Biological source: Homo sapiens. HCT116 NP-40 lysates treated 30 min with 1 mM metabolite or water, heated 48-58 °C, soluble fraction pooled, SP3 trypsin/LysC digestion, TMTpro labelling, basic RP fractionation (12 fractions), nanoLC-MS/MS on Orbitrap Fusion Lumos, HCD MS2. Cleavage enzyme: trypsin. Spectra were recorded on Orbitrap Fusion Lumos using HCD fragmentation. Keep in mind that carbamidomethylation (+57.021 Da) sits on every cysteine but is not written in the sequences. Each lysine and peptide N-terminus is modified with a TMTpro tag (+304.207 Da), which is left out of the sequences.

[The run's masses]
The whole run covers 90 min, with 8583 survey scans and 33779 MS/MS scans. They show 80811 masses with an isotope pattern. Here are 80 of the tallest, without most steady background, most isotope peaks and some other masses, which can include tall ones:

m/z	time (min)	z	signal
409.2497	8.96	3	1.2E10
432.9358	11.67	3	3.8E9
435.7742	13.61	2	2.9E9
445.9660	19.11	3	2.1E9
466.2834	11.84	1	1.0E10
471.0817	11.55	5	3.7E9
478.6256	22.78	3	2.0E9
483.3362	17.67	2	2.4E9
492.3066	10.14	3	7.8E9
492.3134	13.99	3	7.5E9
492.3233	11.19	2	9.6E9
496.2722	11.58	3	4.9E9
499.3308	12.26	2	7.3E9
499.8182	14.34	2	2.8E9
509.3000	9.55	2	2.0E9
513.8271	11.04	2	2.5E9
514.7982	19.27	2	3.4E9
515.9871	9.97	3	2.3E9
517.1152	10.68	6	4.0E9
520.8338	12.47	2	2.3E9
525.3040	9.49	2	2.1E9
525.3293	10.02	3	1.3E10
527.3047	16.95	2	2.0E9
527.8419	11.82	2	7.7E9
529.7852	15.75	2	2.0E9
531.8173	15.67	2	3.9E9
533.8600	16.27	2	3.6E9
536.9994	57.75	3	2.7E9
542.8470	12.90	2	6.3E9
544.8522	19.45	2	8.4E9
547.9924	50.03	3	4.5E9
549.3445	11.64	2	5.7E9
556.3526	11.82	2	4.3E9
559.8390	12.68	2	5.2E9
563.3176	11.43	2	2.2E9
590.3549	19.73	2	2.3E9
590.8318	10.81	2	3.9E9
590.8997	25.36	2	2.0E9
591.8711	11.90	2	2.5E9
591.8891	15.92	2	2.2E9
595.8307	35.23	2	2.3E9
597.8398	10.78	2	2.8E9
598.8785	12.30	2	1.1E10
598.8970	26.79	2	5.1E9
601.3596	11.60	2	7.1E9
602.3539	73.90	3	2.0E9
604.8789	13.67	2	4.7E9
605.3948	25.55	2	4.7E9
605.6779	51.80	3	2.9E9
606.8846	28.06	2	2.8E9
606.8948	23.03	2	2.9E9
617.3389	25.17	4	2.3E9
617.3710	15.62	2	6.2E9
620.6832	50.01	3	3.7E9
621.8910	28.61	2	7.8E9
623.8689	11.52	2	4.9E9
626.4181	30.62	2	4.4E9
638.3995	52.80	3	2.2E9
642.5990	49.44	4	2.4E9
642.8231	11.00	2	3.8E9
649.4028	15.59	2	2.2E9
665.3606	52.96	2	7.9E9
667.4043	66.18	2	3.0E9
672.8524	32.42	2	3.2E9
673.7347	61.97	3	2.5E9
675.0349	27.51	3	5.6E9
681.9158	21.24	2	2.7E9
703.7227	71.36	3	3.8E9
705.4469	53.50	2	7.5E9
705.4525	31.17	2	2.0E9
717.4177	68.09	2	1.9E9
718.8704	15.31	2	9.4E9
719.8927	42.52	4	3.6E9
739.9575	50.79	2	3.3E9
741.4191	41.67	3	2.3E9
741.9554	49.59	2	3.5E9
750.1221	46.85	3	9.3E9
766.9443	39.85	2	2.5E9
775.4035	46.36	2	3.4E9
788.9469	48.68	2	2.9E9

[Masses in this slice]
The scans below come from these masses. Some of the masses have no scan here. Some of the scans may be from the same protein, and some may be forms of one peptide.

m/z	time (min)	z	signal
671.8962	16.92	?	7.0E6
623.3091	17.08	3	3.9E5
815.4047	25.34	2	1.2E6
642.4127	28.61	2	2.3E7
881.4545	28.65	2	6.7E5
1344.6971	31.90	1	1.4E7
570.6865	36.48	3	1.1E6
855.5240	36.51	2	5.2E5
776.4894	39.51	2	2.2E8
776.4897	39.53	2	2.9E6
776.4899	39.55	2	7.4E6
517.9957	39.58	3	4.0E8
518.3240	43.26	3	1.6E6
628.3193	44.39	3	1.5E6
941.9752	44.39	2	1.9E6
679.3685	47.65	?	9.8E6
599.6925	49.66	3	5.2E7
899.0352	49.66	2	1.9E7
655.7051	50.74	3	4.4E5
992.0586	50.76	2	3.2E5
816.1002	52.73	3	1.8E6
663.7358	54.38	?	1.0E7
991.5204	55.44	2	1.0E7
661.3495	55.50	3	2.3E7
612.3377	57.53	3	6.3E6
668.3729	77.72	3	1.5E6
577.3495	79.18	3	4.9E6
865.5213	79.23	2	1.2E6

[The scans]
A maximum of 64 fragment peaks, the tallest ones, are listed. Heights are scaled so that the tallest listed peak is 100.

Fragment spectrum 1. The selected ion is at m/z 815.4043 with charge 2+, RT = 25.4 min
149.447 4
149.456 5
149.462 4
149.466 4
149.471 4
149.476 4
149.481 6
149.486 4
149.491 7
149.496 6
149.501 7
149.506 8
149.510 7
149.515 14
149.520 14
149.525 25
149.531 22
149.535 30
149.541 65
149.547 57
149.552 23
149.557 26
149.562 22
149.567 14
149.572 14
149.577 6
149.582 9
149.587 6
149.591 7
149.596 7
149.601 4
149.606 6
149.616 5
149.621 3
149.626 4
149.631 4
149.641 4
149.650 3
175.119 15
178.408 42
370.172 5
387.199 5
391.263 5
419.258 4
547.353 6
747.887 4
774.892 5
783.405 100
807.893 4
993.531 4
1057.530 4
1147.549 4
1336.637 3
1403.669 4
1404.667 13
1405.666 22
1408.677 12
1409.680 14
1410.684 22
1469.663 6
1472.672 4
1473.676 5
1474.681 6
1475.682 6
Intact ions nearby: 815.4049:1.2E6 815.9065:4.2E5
Assignments:
* 783.405 = precursor-CH4SO++
* 175.119 = y1
* 370.172 = y3-NH3
* 391.263 = a1
* 387.199 = y3
* 419.258 = b1
* 993.531 = b6-CH4SO
* 1147.549 = y9-CH4SO
* 1057.530 = b6
Best hit: NM(+15.99)VTQYWPDR [0.90]
Protein: Importin-8 (IPO8, O15397)

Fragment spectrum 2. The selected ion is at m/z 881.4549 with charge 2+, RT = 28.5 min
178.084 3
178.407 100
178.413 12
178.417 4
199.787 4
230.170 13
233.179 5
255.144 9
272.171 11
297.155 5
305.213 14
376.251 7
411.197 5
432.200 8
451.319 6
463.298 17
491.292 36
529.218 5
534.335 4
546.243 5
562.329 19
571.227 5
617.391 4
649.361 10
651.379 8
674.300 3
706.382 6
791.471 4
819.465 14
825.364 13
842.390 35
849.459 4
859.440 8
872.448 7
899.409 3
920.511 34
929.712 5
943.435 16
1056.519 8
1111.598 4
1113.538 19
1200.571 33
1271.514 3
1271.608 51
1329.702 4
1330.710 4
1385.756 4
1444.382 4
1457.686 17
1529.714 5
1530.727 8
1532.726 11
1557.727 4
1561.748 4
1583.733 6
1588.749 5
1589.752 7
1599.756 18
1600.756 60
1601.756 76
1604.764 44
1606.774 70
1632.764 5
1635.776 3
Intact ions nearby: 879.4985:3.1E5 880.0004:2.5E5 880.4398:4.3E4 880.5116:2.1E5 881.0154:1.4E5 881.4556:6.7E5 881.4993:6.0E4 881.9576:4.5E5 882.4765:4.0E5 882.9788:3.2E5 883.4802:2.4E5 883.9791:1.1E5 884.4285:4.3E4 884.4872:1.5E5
Assignments:
* 1271.608 = y12
* 491.292 = b1
* 842.390 = y7
* 920.511 = b6
* 1200.571 = y11
* 562.329 = b2
* 1113.538 = y10
* 463.298 = a1
* 943.435 = y8
* 305.213 = tag ion
* 819.465 = b5
* 825.364 = y7-NH3
* 272.171 = y2
* 649.361 = b3
* 255.144 = y2-NH3
* 432.200 = y3
* 1056.519 = y9
* 872.448 = precursor-H2O++
* 706.382 = b4
* 546.243 = y4
* 529.218 = y4-NH3
* 571.227 = PAQNC internal
* 411.197 = PAQN internal
* 297.155 = PAQ internal
* 1330.710 = b10
* 791.471 = a5
* 534.335 = a2
* 674.300 = y5
Best hit: WASGLTPAQNCPR [0.99]
Protein: Tapasin (TAPBP, O15533)

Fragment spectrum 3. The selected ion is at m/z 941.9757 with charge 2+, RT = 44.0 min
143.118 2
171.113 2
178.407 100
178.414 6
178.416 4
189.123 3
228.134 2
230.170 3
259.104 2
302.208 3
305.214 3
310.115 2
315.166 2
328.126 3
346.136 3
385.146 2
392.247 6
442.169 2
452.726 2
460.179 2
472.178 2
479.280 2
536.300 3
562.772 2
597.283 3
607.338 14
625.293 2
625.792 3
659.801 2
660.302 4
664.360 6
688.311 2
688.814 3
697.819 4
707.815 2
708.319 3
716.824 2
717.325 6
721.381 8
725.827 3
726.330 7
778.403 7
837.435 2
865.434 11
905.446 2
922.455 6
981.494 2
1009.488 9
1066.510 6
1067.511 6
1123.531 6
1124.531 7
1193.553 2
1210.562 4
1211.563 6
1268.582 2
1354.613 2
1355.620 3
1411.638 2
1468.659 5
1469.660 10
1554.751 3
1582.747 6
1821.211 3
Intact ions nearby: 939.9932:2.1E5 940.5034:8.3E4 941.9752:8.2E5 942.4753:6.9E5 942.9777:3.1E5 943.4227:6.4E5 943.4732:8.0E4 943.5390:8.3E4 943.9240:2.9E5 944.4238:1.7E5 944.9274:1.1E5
Assignments:
* 607.338 = b4
* 865.434 = b8
* 1469.660 = b17 iso1
* 1009.488 = b10
* 721.381 = b6
* 778.403 = b7
* 1124.531 = b12 iso1
* 1067.511 = b11 iso1
* 922.455 = b9
* 1123.531 = b12
* 1211.563 = b13 iso1
* 664.360 = b5
* 392.247 = b1
* 1066.510 = b11
* 1468.659 = b17
* 1210.562 = b13
* 536.300 = b3
* 1355.620 = b15 iso1
* 302.208 = y3
* 305.214 = tag ion
* 189.123 = y2
* 981.494 = a10
* 479.280 = b2
* 171.113 = y2-H2O
* 259.104 = GGGS internal
* 1354.613 = b15
* 315.166 = SGGL internal
* 1411.638 = b16
* 228.134 = GGL internal
* 837.435 = a8
Best hit: SSGAGGGSGSGGSGSGGLIGL [0.99]
Protein: E3 ubiquitin-protein ligase CBL (CBL, P22681)

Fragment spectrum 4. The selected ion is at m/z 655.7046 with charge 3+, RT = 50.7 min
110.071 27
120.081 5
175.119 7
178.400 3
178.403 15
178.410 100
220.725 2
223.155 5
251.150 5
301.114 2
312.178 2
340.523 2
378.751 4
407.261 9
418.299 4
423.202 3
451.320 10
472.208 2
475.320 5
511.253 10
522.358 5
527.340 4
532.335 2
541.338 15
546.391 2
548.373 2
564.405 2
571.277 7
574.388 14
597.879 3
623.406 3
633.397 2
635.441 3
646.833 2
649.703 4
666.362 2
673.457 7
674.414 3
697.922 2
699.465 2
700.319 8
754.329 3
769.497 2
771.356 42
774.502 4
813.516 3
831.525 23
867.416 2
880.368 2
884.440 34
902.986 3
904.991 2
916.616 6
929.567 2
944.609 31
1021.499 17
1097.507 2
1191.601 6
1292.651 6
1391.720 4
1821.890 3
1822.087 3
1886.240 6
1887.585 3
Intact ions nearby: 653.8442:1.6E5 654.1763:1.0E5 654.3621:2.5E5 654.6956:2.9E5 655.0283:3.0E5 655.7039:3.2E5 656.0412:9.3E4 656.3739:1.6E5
Assignments:
* 771.356 = y6
* 884.440 = y7
* 944.609 = b7
* 110.071 = imm(H)
* 831.525 = b6
* 1021.499 = y8
* 541.338 = b8++
* 574.388 = b3
* 511.253 = y8++
* 700.319 = y5
* 673.457 = b4
* 571.277 = y4
* 175.119 = y1
* 1292.651 = y11
* 916.616 = a7
* 1191.601 = y10
* 251.150 = LH internal
* 223.155 = LH-CO internal
* 475.320 = b2
* 1391.720 = y12
* 774.502 = b5
* 649.703 = precursor-H2O+++
* 418.299 = b1
* 754.329 = y6-NH3
* 597.879 = b9++
* 813.516 = b6-H2O
* 472.208 = y3
* 312.178 = y2
* 646.833 = y11++
* 532.335 = b8-H2O++
* 697.922 = b11++
* 546.391 = a3
* 633.397 = b10++
* 867.416 = y7-NH3
Best hit: LGVVTGLHLAEVCHR [0.99]
Protein: Natural resistance-associated macrophage protein 2 (SLC11A2, P49281)

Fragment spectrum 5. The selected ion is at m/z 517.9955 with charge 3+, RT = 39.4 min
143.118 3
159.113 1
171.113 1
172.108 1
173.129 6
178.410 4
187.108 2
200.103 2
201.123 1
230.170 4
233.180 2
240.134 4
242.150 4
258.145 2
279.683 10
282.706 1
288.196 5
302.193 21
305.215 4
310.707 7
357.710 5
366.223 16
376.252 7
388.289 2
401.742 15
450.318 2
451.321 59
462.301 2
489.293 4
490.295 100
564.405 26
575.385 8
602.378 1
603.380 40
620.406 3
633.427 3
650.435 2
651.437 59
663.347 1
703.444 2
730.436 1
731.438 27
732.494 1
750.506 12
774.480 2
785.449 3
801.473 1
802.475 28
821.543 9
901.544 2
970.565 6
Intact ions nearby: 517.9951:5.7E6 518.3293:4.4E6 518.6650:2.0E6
Assignments:
* 490.295 = b2
* 451.321 = y1
* 651.437 = y3
* 603.380 = b3
* 802.475 = b5
* 731.438 = b4
* 564.405 = y2
* 750.506 = y4
* 821.543 = y5
* 575.385 = a3
* 376.252 = b1
* 173.129 = SL-CO internal
* 970.565 = b7-H2O
* 242.150 = IQ internal
* 305.215 = tag ion
* 240.134 = AVS-H2O internal
* 143.118 = AV-CO internal
* 633.427 = y3-H2O
* 785.449 = b5-NH3
* 187.108 = VS internal
* 774.480 = a5
* 258.145 = AVS internal
* 703.444 = a4
* 901.544 = b6
* 200.103 = QA internal
* 462.301 = a2
* 282.706 = y2++
* 159.113 = VS-CO internal
* 171.113 = AV internal
* 172.108 = QA-CO internal
* 201.123 = SL internal
* 732.494 = y4-H2O
Best hit: ANIQAVSLK [0.99]
Protein: Charged multivesicular body protein 2a (CHMP2A, O43633)

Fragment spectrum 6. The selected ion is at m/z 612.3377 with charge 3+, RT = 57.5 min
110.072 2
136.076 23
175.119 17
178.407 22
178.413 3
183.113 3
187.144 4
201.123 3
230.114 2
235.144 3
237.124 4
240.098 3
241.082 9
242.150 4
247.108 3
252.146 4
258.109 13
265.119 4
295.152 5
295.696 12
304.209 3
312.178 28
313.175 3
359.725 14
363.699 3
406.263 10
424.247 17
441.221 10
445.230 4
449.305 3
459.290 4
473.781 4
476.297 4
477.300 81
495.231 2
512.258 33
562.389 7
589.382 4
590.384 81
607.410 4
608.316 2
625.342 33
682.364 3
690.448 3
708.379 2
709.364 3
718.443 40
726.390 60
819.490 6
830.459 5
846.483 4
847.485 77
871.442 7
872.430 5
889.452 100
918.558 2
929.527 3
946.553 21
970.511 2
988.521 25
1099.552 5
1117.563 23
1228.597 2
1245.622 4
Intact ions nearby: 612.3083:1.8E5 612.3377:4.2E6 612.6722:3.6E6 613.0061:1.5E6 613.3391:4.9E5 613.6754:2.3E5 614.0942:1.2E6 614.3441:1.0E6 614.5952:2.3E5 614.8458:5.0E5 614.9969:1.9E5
Assignments:
* 889.452 = y7
* 477.300 = b2
* 590.384 = b3
* 847.485 = b5
* 726.390 = y6
* 718.443 = b4
* 512.258 = y4
* 625.342 = y5
* 312.178 = y2
* 988.521 = y8
* 136.076 = imm(Y)
* 1117.563 = y9
* 946.553 = b6
* 175.119 = y1
* 258.109 = QE internal
* 406.263 = b1
* 441.221 = y3
* 871.442 = y7-H2O
* 562.389 = a3
* 819.490 = a5
* 830.459 = b5-NH3
* 872.430 = y7-NH3
* 295.152 = y2-NH3
* 1099.552 = y9-H2O
* 237.124 = YT-CO internal
* 459.290 = b2-H2O
* 265.119 = YT internal
* 445.230 = y7++
* 242.150 = LQ internal
* 1245.622 = y10
* 363.699 = y6++
* 929.527 = b6-NH3
* 709.364 = y6-NH3
* 690.448 = a4
* 313.175 = y5++
* 240.098 = QE-H2O internal
* 247.108 = YT-H2O internal
* 449.305 = a2
* 970.511 = y8-H2O
* 495.231 = y4-NH3
* 918.558 = a6
* 608.316 = y5-NH3
* 708.379 = y6-H2O
* 110.072 = imm(H)
* 230.114 = QE-CO internal
* 1228.597 = y10-NH3
Best hit: TALQEVYTLAEHR [0.99]
Protein: Importin-8 (IPO8, O15397)

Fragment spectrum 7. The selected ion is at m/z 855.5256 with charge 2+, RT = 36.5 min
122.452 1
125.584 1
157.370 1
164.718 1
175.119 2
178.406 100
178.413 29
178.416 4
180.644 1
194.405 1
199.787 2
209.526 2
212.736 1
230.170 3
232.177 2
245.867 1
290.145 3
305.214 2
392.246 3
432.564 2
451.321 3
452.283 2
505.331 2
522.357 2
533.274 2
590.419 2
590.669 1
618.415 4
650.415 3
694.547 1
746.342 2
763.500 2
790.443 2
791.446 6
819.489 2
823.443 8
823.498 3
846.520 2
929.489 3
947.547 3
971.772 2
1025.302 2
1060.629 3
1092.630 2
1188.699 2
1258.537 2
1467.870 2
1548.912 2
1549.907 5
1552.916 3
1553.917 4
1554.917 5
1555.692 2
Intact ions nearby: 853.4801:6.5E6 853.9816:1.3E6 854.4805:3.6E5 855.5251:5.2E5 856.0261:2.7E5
Assignments:
* 618.415 = b3
* 947.547 = b6
* 650.415 = y3
* 392.246 = b1
* 1060.629 = b7
* 451.321 = y1
* 1188.699 = b8
* 305.214 = tag ion
* 819.489 = b5
* 763.500 = y4
* 522.357 = y2
* 846.520 = precursor-H2O++
* 1092.630 = y7
* 590.419 = a3
* 505.331 = b2
Best hit: SLISNQIQAK [0.90]
Protein: Importin-8 (IPO8, O15397)

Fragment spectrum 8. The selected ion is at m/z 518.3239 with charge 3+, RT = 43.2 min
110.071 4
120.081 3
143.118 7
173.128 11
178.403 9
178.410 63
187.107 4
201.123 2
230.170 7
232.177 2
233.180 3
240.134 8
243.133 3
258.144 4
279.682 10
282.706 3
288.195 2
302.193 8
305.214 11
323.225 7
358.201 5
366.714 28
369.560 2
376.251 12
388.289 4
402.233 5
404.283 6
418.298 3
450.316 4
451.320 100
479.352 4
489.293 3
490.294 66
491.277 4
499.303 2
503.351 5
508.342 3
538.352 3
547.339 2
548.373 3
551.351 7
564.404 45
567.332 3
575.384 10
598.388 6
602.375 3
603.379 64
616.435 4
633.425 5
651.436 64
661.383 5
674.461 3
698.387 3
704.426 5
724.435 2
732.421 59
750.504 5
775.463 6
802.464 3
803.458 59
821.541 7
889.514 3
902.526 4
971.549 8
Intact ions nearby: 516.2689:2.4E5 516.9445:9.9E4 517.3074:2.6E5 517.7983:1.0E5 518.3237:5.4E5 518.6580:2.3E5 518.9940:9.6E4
Relative to scan 5, the neutral mass is about 0.99 Da heavier. The peaks in common include scan 5's b2, b3, y1, y2, y2++, y3, y4 and y5. Shifted by that mass: that scan's b4 to 732.421, b5 to 803.458, b6 to 902.526.
Assignments:
* 451.320 = y1
* 490.294 = b2
* 651.436 = y3
* 603.379 = b3
* 803.458 = b5
* 732.421 = b4
* 564.404 = y2
* 376.251 = b1
* 305.214 = tag ion
* 173.128 = SL-CO internal
* 575.384 = a3
* 971.549 = b7-H2O
* 240.134 = AVS-H2O internal
* 821.541 = y5
* 775.463 = a5
* 750.504 = y4
* 633.425 = y3-H2O
* 704.426 = a4
* 187.107 = VS internal
* 258.144 = AVS internal
* 902.526 = b6
* 282.706 = y2++
* 243.133 = IQ(+0.98) internal
* 201.123 = SL internal
Best hit: ANIQ(+0.98)AVSLK [0.99]
Protein: Charged multivesicular body protein 2a (CHMP2A, O43633)

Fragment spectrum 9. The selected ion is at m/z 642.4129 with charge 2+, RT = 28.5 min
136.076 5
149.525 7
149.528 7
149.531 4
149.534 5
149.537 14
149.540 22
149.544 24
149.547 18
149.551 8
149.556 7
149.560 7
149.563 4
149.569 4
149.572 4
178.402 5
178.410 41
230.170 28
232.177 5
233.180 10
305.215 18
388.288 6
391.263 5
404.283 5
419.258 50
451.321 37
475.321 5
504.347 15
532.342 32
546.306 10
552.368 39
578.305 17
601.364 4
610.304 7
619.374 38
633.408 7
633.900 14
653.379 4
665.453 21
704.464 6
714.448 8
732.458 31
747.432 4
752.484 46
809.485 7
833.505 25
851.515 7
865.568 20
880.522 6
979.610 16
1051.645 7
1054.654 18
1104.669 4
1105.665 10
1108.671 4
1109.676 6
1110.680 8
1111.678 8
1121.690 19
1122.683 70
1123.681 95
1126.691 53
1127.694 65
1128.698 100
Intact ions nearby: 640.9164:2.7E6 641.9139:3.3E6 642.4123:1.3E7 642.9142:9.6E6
Assignments:
* 752.484 = y4
* 552.368 = y2
* 619.374 = b4
* 451.321 = y1
* 532.342 = b3
* 732.458 = b5
* 833.505 = b6
* 665.453 = y3
* 305.215 = tag ion
* 504.347 = a3
* 633.900 = precursor-NH3++
* 714.448 = b5-H2O
* 633.408 = precursor-H2O++
* 704.464 = a5
* 475.321 = b2
* 601.364 = b4-H2O
Best hit: IGGSLTK [0.95]
Protein: 4'-phosphopantetheine phosphatase (PANK4, Q9NVE7)

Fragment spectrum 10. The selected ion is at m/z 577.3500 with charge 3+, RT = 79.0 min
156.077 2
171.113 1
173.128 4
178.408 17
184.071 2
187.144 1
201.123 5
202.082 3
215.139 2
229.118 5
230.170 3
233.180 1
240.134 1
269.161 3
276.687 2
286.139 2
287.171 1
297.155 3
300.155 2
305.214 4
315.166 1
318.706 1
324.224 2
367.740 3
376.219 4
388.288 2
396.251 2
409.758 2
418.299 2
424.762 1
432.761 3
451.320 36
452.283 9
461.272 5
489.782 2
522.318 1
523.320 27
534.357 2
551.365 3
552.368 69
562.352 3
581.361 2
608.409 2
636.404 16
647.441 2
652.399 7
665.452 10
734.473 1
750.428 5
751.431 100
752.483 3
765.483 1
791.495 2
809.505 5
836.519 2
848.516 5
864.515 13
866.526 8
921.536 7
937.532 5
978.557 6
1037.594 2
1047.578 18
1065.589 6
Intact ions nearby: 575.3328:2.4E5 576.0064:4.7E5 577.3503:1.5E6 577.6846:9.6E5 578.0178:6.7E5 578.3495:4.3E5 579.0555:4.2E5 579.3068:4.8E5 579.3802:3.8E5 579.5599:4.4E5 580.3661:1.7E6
Against scan 9, this peptide measures about 446.22 Da heavier. Recurring here: that scan's y1, y2, y3 and y4. Shifted by that mass: that scan's b2 to 921.536 (b6 here), b3 to 978.557 (b7 here), b4 to 1065.589 (b8 here).
Assignments:
* 751.431 = b4
* 552.368 = y2
* 451.320 = y1
* 523.320 = b2
* 1047.578 = b8-H2O
* 636.404 = b3
* 864.515 = b5
* 665.452 = y3
* 452.283 = b1
* 866.526 = y6
* 921.536 = b6
* 1065.589 = b8
* 978.557 = b7
* 201.123 = SL internal
* 229.118 = ID internal
* 848.516 = y6-H2O
* 809.505 = y5
* 305.214 = tag ion
* 173.128 = SL-CO internal
* 367.740 = y4-H2O++
* 752.483 = y4
* 202.082 = GGS internal
* 647.441 = y3-H2O
* 276.687 = y2++
* 286.139 = DIG internal
* 1037.594 = a8
* 791.495 = y5-H2O
* 324.224 = y3-H2O++
* 215.139 = LT internal
* 608.409 = a3
* 396.251 = y5-H2O++
* 184.071 = GGS-H2O internal
* 534.357 = y2-H2O
* 836.519 = a5
* 300.155 = AID internal
* 315.166 = IGGS internal
* 424.762 = y6-H2O++
* 171.113 = IG internal
* 734.473 = y4-H2O
* 187.144 = LT-CO internal
Best hit: FAIDIGGSLTK [0.99]
Protein: 4'-phosphopantetheine phosphatase (PANK4, Q9NVE7)

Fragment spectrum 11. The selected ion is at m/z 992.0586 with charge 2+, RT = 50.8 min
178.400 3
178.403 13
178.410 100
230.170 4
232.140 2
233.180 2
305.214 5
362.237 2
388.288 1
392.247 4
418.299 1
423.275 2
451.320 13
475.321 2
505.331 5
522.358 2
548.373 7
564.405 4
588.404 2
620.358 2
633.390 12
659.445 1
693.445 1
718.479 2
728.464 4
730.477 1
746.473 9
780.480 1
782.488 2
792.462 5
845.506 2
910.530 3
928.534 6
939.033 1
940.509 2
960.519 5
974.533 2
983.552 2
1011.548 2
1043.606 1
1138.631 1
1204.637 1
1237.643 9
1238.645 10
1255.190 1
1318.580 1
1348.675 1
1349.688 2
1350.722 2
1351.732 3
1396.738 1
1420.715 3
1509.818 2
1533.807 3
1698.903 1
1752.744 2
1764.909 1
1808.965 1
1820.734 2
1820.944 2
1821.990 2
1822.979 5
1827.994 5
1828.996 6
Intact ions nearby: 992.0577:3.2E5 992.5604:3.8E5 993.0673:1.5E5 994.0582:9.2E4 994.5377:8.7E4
Assignments:
* 451.320 = y1
* 633.390 = b3
* 1238.645 = y8 iso1
* 1237.643 = y8
* 746.473 = b4
* 305.214 = tag ion
* 505.331 = b2
* 392.247 = b1
* 564.405 = y2
* 728.464 = b4-H2O
* 1351.732 = y9 iso1
* 983.552 = precursor-NH3++
* 1011.548 = y6
* 718.479 = a4
* 1350.722 = y9
* 940.509 = y5
* 693.445 = y3
* 1043.606 = b7
* 780.480 = y4
Best hit: SLQLPEACSEIK [0.99]
Protein: Serine/threonine-protein kinase SMG1 (SMG1, Q96Q15)

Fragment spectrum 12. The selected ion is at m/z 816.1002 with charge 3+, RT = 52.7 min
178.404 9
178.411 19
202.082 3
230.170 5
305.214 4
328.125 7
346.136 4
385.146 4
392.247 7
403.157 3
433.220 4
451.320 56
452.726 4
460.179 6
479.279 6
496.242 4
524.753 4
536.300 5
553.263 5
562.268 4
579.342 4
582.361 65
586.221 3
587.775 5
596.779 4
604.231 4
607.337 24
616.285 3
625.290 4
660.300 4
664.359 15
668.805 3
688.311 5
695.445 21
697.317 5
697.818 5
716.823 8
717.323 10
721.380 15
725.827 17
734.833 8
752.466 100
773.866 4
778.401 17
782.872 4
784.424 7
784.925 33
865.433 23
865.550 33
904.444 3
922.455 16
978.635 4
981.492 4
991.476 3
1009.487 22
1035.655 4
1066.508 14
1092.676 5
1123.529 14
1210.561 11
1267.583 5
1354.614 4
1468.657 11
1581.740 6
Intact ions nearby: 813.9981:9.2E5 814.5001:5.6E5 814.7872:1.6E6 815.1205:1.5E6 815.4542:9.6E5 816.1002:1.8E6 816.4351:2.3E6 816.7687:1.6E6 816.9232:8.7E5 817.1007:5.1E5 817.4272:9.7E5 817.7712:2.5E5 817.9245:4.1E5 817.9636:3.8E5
Relative to scan 3, the neutral mass is about 563.34 Da heavier. Shared peaks include that scan's b8, b9, b10, b11, b12, b13, b15 and b17. Moved by the same mass: that scan's y2 to 752.466 (y4 here), y3 to 865.550 (y5 here).
Assignments:
* 752.466 = y4
* 582.361 = y2
* 451.320 = y1
* 865.550 = y5
* 607.337 = b4
* 865.433 = b8
* 1009.487 = b10
* 695.445 = y3
* 778.401 = b7
* 922.455 = b9
* 721.380 = b6
* 664.359 = b5
* 1066.508 = b11
* 1123.529 = b12
* 1210.561 = b13
* 1468.657 = b17
* 392.247 = b1
* 1581.740 = b18
* 479.279 = b2
* 536.300 = b3
* 1092.676 = y8
* 1267.583 = b14
* 305.214 = tag ion
* 981.492 = a10
* 1035.655 = y7
* 1354.614 = b15
* 579.342 = a4
* 978.635 = y6
* 202.082 = GGS internal
* 904.444 = b9-H2O
* 991.476 = b10-H2O
Best hit: SSGAGGGSGSGGSGSGGLIGLMK [0.99]
Protein: E3 ubiquitin-protein ligase CBL (CBL, P22681)

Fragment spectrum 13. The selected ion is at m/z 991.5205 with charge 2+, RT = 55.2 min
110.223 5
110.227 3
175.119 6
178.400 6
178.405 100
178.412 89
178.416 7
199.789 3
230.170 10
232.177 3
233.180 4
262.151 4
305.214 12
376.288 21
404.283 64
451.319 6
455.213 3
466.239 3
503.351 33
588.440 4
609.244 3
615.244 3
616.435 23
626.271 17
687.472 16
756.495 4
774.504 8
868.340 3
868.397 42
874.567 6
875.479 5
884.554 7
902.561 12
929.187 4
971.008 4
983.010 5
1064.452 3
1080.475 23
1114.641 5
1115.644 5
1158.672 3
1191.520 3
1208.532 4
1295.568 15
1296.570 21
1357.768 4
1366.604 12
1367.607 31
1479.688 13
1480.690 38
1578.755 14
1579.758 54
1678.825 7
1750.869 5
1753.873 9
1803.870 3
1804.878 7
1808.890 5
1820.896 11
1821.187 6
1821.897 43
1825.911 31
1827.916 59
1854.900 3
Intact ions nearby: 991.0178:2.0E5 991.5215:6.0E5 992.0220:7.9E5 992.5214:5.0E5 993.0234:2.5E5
Assignments:
* 404.283 = b1
* 868.397 = y7
* 503.351 = b2
* 1080.475 = y9
* 616.435 = b3
* 1296.570 = y11 iso1
* 376.288 = a1
* 626.271 = y5
* 687.472 = b4
* 1295.568 = y11
* 1578.755 = y14
* 1479.688 = y13
* 1366.604 = y12
* 902.561 = b6
* 305.214 = tag ion
* 774.504 = b5
* 884.554 = b6-H2O
* 175.119 = y1
* 874.567 = a6
* 1115.644 = b8 iso1
* 1114.641 = b8
* 983.010 = precursor-NH3++
* 588.440 = a3
* 1208.532 = y10
* 756.495 = b5-H2O
* 262.151 = y2
* 466.239 = y4
* 609.244 = y5-NH3
* 615.244 = PDLEC internal
* 455.213 = PDLE internal
Best hit: VVLASQPDLECGFSR [0.99]
Protein: Cleavage and polyadenylation specificity factor subunit 2 (CPSF2, Q9P2I0)

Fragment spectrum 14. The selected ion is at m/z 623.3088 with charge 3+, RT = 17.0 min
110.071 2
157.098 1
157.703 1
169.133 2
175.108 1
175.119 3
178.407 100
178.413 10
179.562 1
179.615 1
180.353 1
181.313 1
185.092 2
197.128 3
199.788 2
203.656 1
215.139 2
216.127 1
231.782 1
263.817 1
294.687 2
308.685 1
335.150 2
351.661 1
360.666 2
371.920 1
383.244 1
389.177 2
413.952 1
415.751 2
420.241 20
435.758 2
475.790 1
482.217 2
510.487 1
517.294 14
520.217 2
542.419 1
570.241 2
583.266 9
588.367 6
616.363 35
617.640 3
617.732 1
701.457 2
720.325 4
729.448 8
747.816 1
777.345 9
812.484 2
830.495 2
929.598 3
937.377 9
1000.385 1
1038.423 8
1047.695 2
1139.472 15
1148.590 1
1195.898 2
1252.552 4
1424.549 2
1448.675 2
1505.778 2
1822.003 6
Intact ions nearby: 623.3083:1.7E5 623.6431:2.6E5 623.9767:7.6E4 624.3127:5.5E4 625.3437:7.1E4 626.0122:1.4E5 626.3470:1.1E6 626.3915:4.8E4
Assignments:
* 616.363 = b3
* 420.241 = b1
* 1139.472 = y9
* 517.294 = b2
* 937.377 = y7
* 777.345 = y6
* 583.266 = y4
* 1038.423 = y8
* 729.448 = b4
* 588.367 = a3
* 1252.552 = y10
* 720.325 = y5
* 617.640 = precursor-NH3+++
* 197.128 = PV internal
* 175.119 = y1
* 482.217 = y3
* 812.484 = b5-H2O
* 389.177 = y6++
* 360.666 = y5++
* 169.133 = PV-CO internal
* 830.495 = b5
* 335.150 = y2
* 570.241 = y9++
* 1448.675 = y12
* 215.139 = IT internal
* 110.071 = imm(H)
* 351.661 = y5-H2O++
* 1148.590 = b8
Best hit: DPVITTCGHTFCR [0.99]
Protein: E3 ubiquitin-protein ligase TRAF7 (TRAF7, Q6Q0C0)

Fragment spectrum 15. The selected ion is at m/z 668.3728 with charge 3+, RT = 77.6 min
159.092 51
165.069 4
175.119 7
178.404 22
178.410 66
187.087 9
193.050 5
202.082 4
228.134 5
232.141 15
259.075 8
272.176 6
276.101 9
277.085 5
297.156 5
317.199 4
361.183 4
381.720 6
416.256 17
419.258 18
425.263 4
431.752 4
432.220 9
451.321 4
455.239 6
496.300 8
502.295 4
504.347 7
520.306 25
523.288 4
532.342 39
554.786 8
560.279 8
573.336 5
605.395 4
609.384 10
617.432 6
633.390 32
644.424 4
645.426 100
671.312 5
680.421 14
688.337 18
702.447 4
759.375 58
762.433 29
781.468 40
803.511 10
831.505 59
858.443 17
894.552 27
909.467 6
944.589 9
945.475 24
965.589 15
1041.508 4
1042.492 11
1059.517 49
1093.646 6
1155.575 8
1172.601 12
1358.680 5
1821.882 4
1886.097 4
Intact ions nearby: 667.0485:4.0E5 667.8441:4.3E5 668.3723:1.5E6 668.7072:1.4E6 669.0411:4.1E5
Assignments:
* 645.426 = b3
* 831.505 = b4
* 759.375 = y7
* 159.092 = imm(W)
* 1059.517 = y10
* 532.342 = b2
* 945.475 = y9
* 419.258 = b1
* 688.337 = y6
* 858.443 = y8
* 232.141 = y2
* 1172.601 = y11
* 1042.492 = y10-NH3
* 803.511 = a4
* 432.220 = y4
* 944.589 = b5
* 560.279 = y5
* 1155.575 = y11-NH3
* 175.119 = y1
* 504.347 = a2
* 617.432 = a3
* 228.134 = IN internal
* 1358.680 = y12
* 671.312 = y6-NH3
* 1041.508 = y10-H2O
* 361.183 = y3
* 202.082 = NS internal
Best hit: NLLWINSVAQQAEGR [0.99]
Protein: Serine/threonine-protein kinase SMG1 (SMG1, Q96Q15)
Another precursor seems to contribute: NTIEM(+15.99)QAITALAHLR/3 at m/z 668.04, with y3 425.263, y4 496.300, b2 520.306, y5 609.384, b3 633.390, y6 680.421, b4 762.433, y7 781.468, y8 894.552, b5 909.467, y9 965.589, y10 1093.646

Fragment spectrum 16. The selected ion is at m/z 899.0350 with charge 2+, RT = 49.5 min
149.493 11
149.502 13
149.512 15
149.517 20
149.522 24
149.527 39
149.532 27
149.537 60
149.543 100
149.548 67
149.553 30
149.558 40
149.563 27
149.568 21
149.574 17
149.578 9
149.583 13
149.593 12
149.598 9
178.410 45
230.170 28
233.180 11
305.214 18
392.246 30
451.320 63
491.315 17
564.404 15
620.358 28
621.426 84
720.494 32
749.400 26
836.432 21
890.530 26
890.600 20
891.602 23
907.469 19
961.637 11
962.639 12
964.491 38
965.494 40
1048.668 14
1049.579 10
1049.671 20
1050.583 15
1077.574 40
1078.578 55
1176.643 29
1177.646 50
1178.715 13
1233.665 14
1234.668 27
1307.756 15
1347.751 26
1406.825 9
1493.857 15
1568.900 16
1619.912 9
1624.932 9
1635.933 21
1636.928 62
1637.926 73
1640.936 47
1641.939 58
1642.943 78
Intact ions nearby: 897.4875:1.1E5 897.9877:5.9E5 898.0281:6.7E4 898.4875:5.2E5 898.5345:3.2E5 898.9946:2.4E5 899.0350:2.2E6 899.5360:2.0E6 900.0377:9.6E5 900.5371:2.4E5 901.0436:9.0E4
Assignments:
* 621.426 = y3
* 451.320 = y1
* 1077.574 = b8
* 965.494 = b7 iso1
* 964.491 = b7
* 720.494 = y4
* 392.246 = b1
* 1176.643 = b9
* 620.358 = b3
* 749.400 = b4
* 891.602 = y6 iso1
* 836.432 = b5
* 890.600 = y6
* 907.469 = b6
* 305.214 = tag ion
* 491.315 = b2
* 564.404 = y2
* 1233.665 = b10
* 1048.668 = y8
* 962.639 = y7 iso1
* 961.637 = y7
* 1049.579 = a8
Best hit: SVEESAGLVGLK [0.99]
Protein: Protein FMC1 homolog (FMC1, Q96HJ9)

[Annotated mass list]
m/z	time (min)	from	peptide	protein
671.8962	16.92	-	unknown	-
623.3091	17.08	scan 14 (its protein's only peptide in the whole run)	DPVITTCGHTFCR	TRAF7 (rests on one peptide)
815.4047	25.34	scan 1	NM(+15.99)VTQYWPDR	IPO8
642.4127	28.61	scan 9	IGGSLTK	PANK4
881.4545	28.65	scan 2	WASGLTPAQNCPR	TAPBP
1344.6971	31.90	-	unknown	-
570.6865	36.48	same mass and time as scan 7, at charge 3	SLISNQIQAK	IPO8
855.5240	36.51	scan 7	SLISNQIQAK	IPO8
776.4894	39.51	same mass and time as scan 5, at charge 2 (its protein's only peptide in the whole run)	ANIQAVSLK	CHMP2A (rests on one peptide)
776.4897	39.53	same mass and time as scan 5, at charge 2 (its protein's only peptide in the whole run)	ANIQAVSLK	CHMP2A (rests on one peptide)
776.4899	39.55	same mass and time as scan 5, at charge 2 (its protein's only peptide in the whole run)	ANIQAVSLK	CHMP2A (rests on one peptide)
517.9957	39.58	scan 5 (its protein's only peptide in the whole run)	ANIQAVSLK	CHMP2A (rests on one peptide)
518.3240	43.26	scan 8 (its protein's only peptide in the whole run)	ANIQ(+0.98)AVSLK	CHMP2A (rests on one peptide)
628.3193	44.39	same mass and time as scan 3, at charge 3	SSGAGGGSGSGGSGSGGLIGL	CBL
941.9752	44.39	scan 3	SSGAGGGSGSGGSGSGGLIGL	CBL
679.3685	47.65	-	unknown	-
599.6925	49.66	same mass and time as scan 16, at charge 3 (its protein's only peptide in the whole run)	SVEESAGLVGLK	FMC1 (rests on one peptide)
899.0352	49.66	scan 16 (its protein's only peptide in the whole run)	SVEESAGLVGLK	FMC1 (rests on one peptide)
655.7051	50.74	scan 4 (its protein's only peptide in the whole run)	LGVVTGLHLAEVCHR	SLC11A2 (rests on one peptide)
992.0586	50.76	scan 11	SLQLPEACSEIK	SMG1
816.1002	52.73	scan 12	SSGAGGGSGSGGSGSGGLIGLMK	CBL
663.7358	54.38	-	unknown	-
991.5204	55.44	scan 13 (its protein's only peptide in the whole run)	VVLASQPDLECGFSR	CPSF2 (rests on one peptide)
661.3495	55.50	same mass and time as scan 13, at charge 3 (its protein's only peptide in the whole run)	VVLASQPDLECGFSR	CPSF2 (rests on one peptide)
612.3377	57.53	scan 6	TALQEVYTLAEHR	IPO8
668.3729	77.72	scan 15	NLLWINSVAQQAEGR	SMG1
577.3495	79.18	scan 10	FAIDIGGSLTK	PANK4
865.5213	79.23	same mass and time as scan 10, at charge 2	FAIDIGGSLTK	PANK4

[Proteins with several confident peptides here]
- Scans 1, 6 and 7: 3 peptides of Importin-8 (IPO8, O15397). These scans cover residues 62-71, 524-533 and 989-1001 of its 1037 residues.
- Scans 3 and 12: 2 peptides of E3 ubiquitin-protein ligase CBL (CBL, P22681). These scans cover residues 8-30 of its 906 residues.
- Scans 9 and 10: 2 peptides of 4'-phosphopantetheine phosphatase (PANK4, Q9NVE7). These scans cover residues 37-47 of its 773 residues.
- Scans 11 and 15: 2 peptides of Serine/threonine-protein kinase SMG1 (SMG1, Q96Q15). These scans cover residues 582-593 and 1103-1117 of its 3661 residues.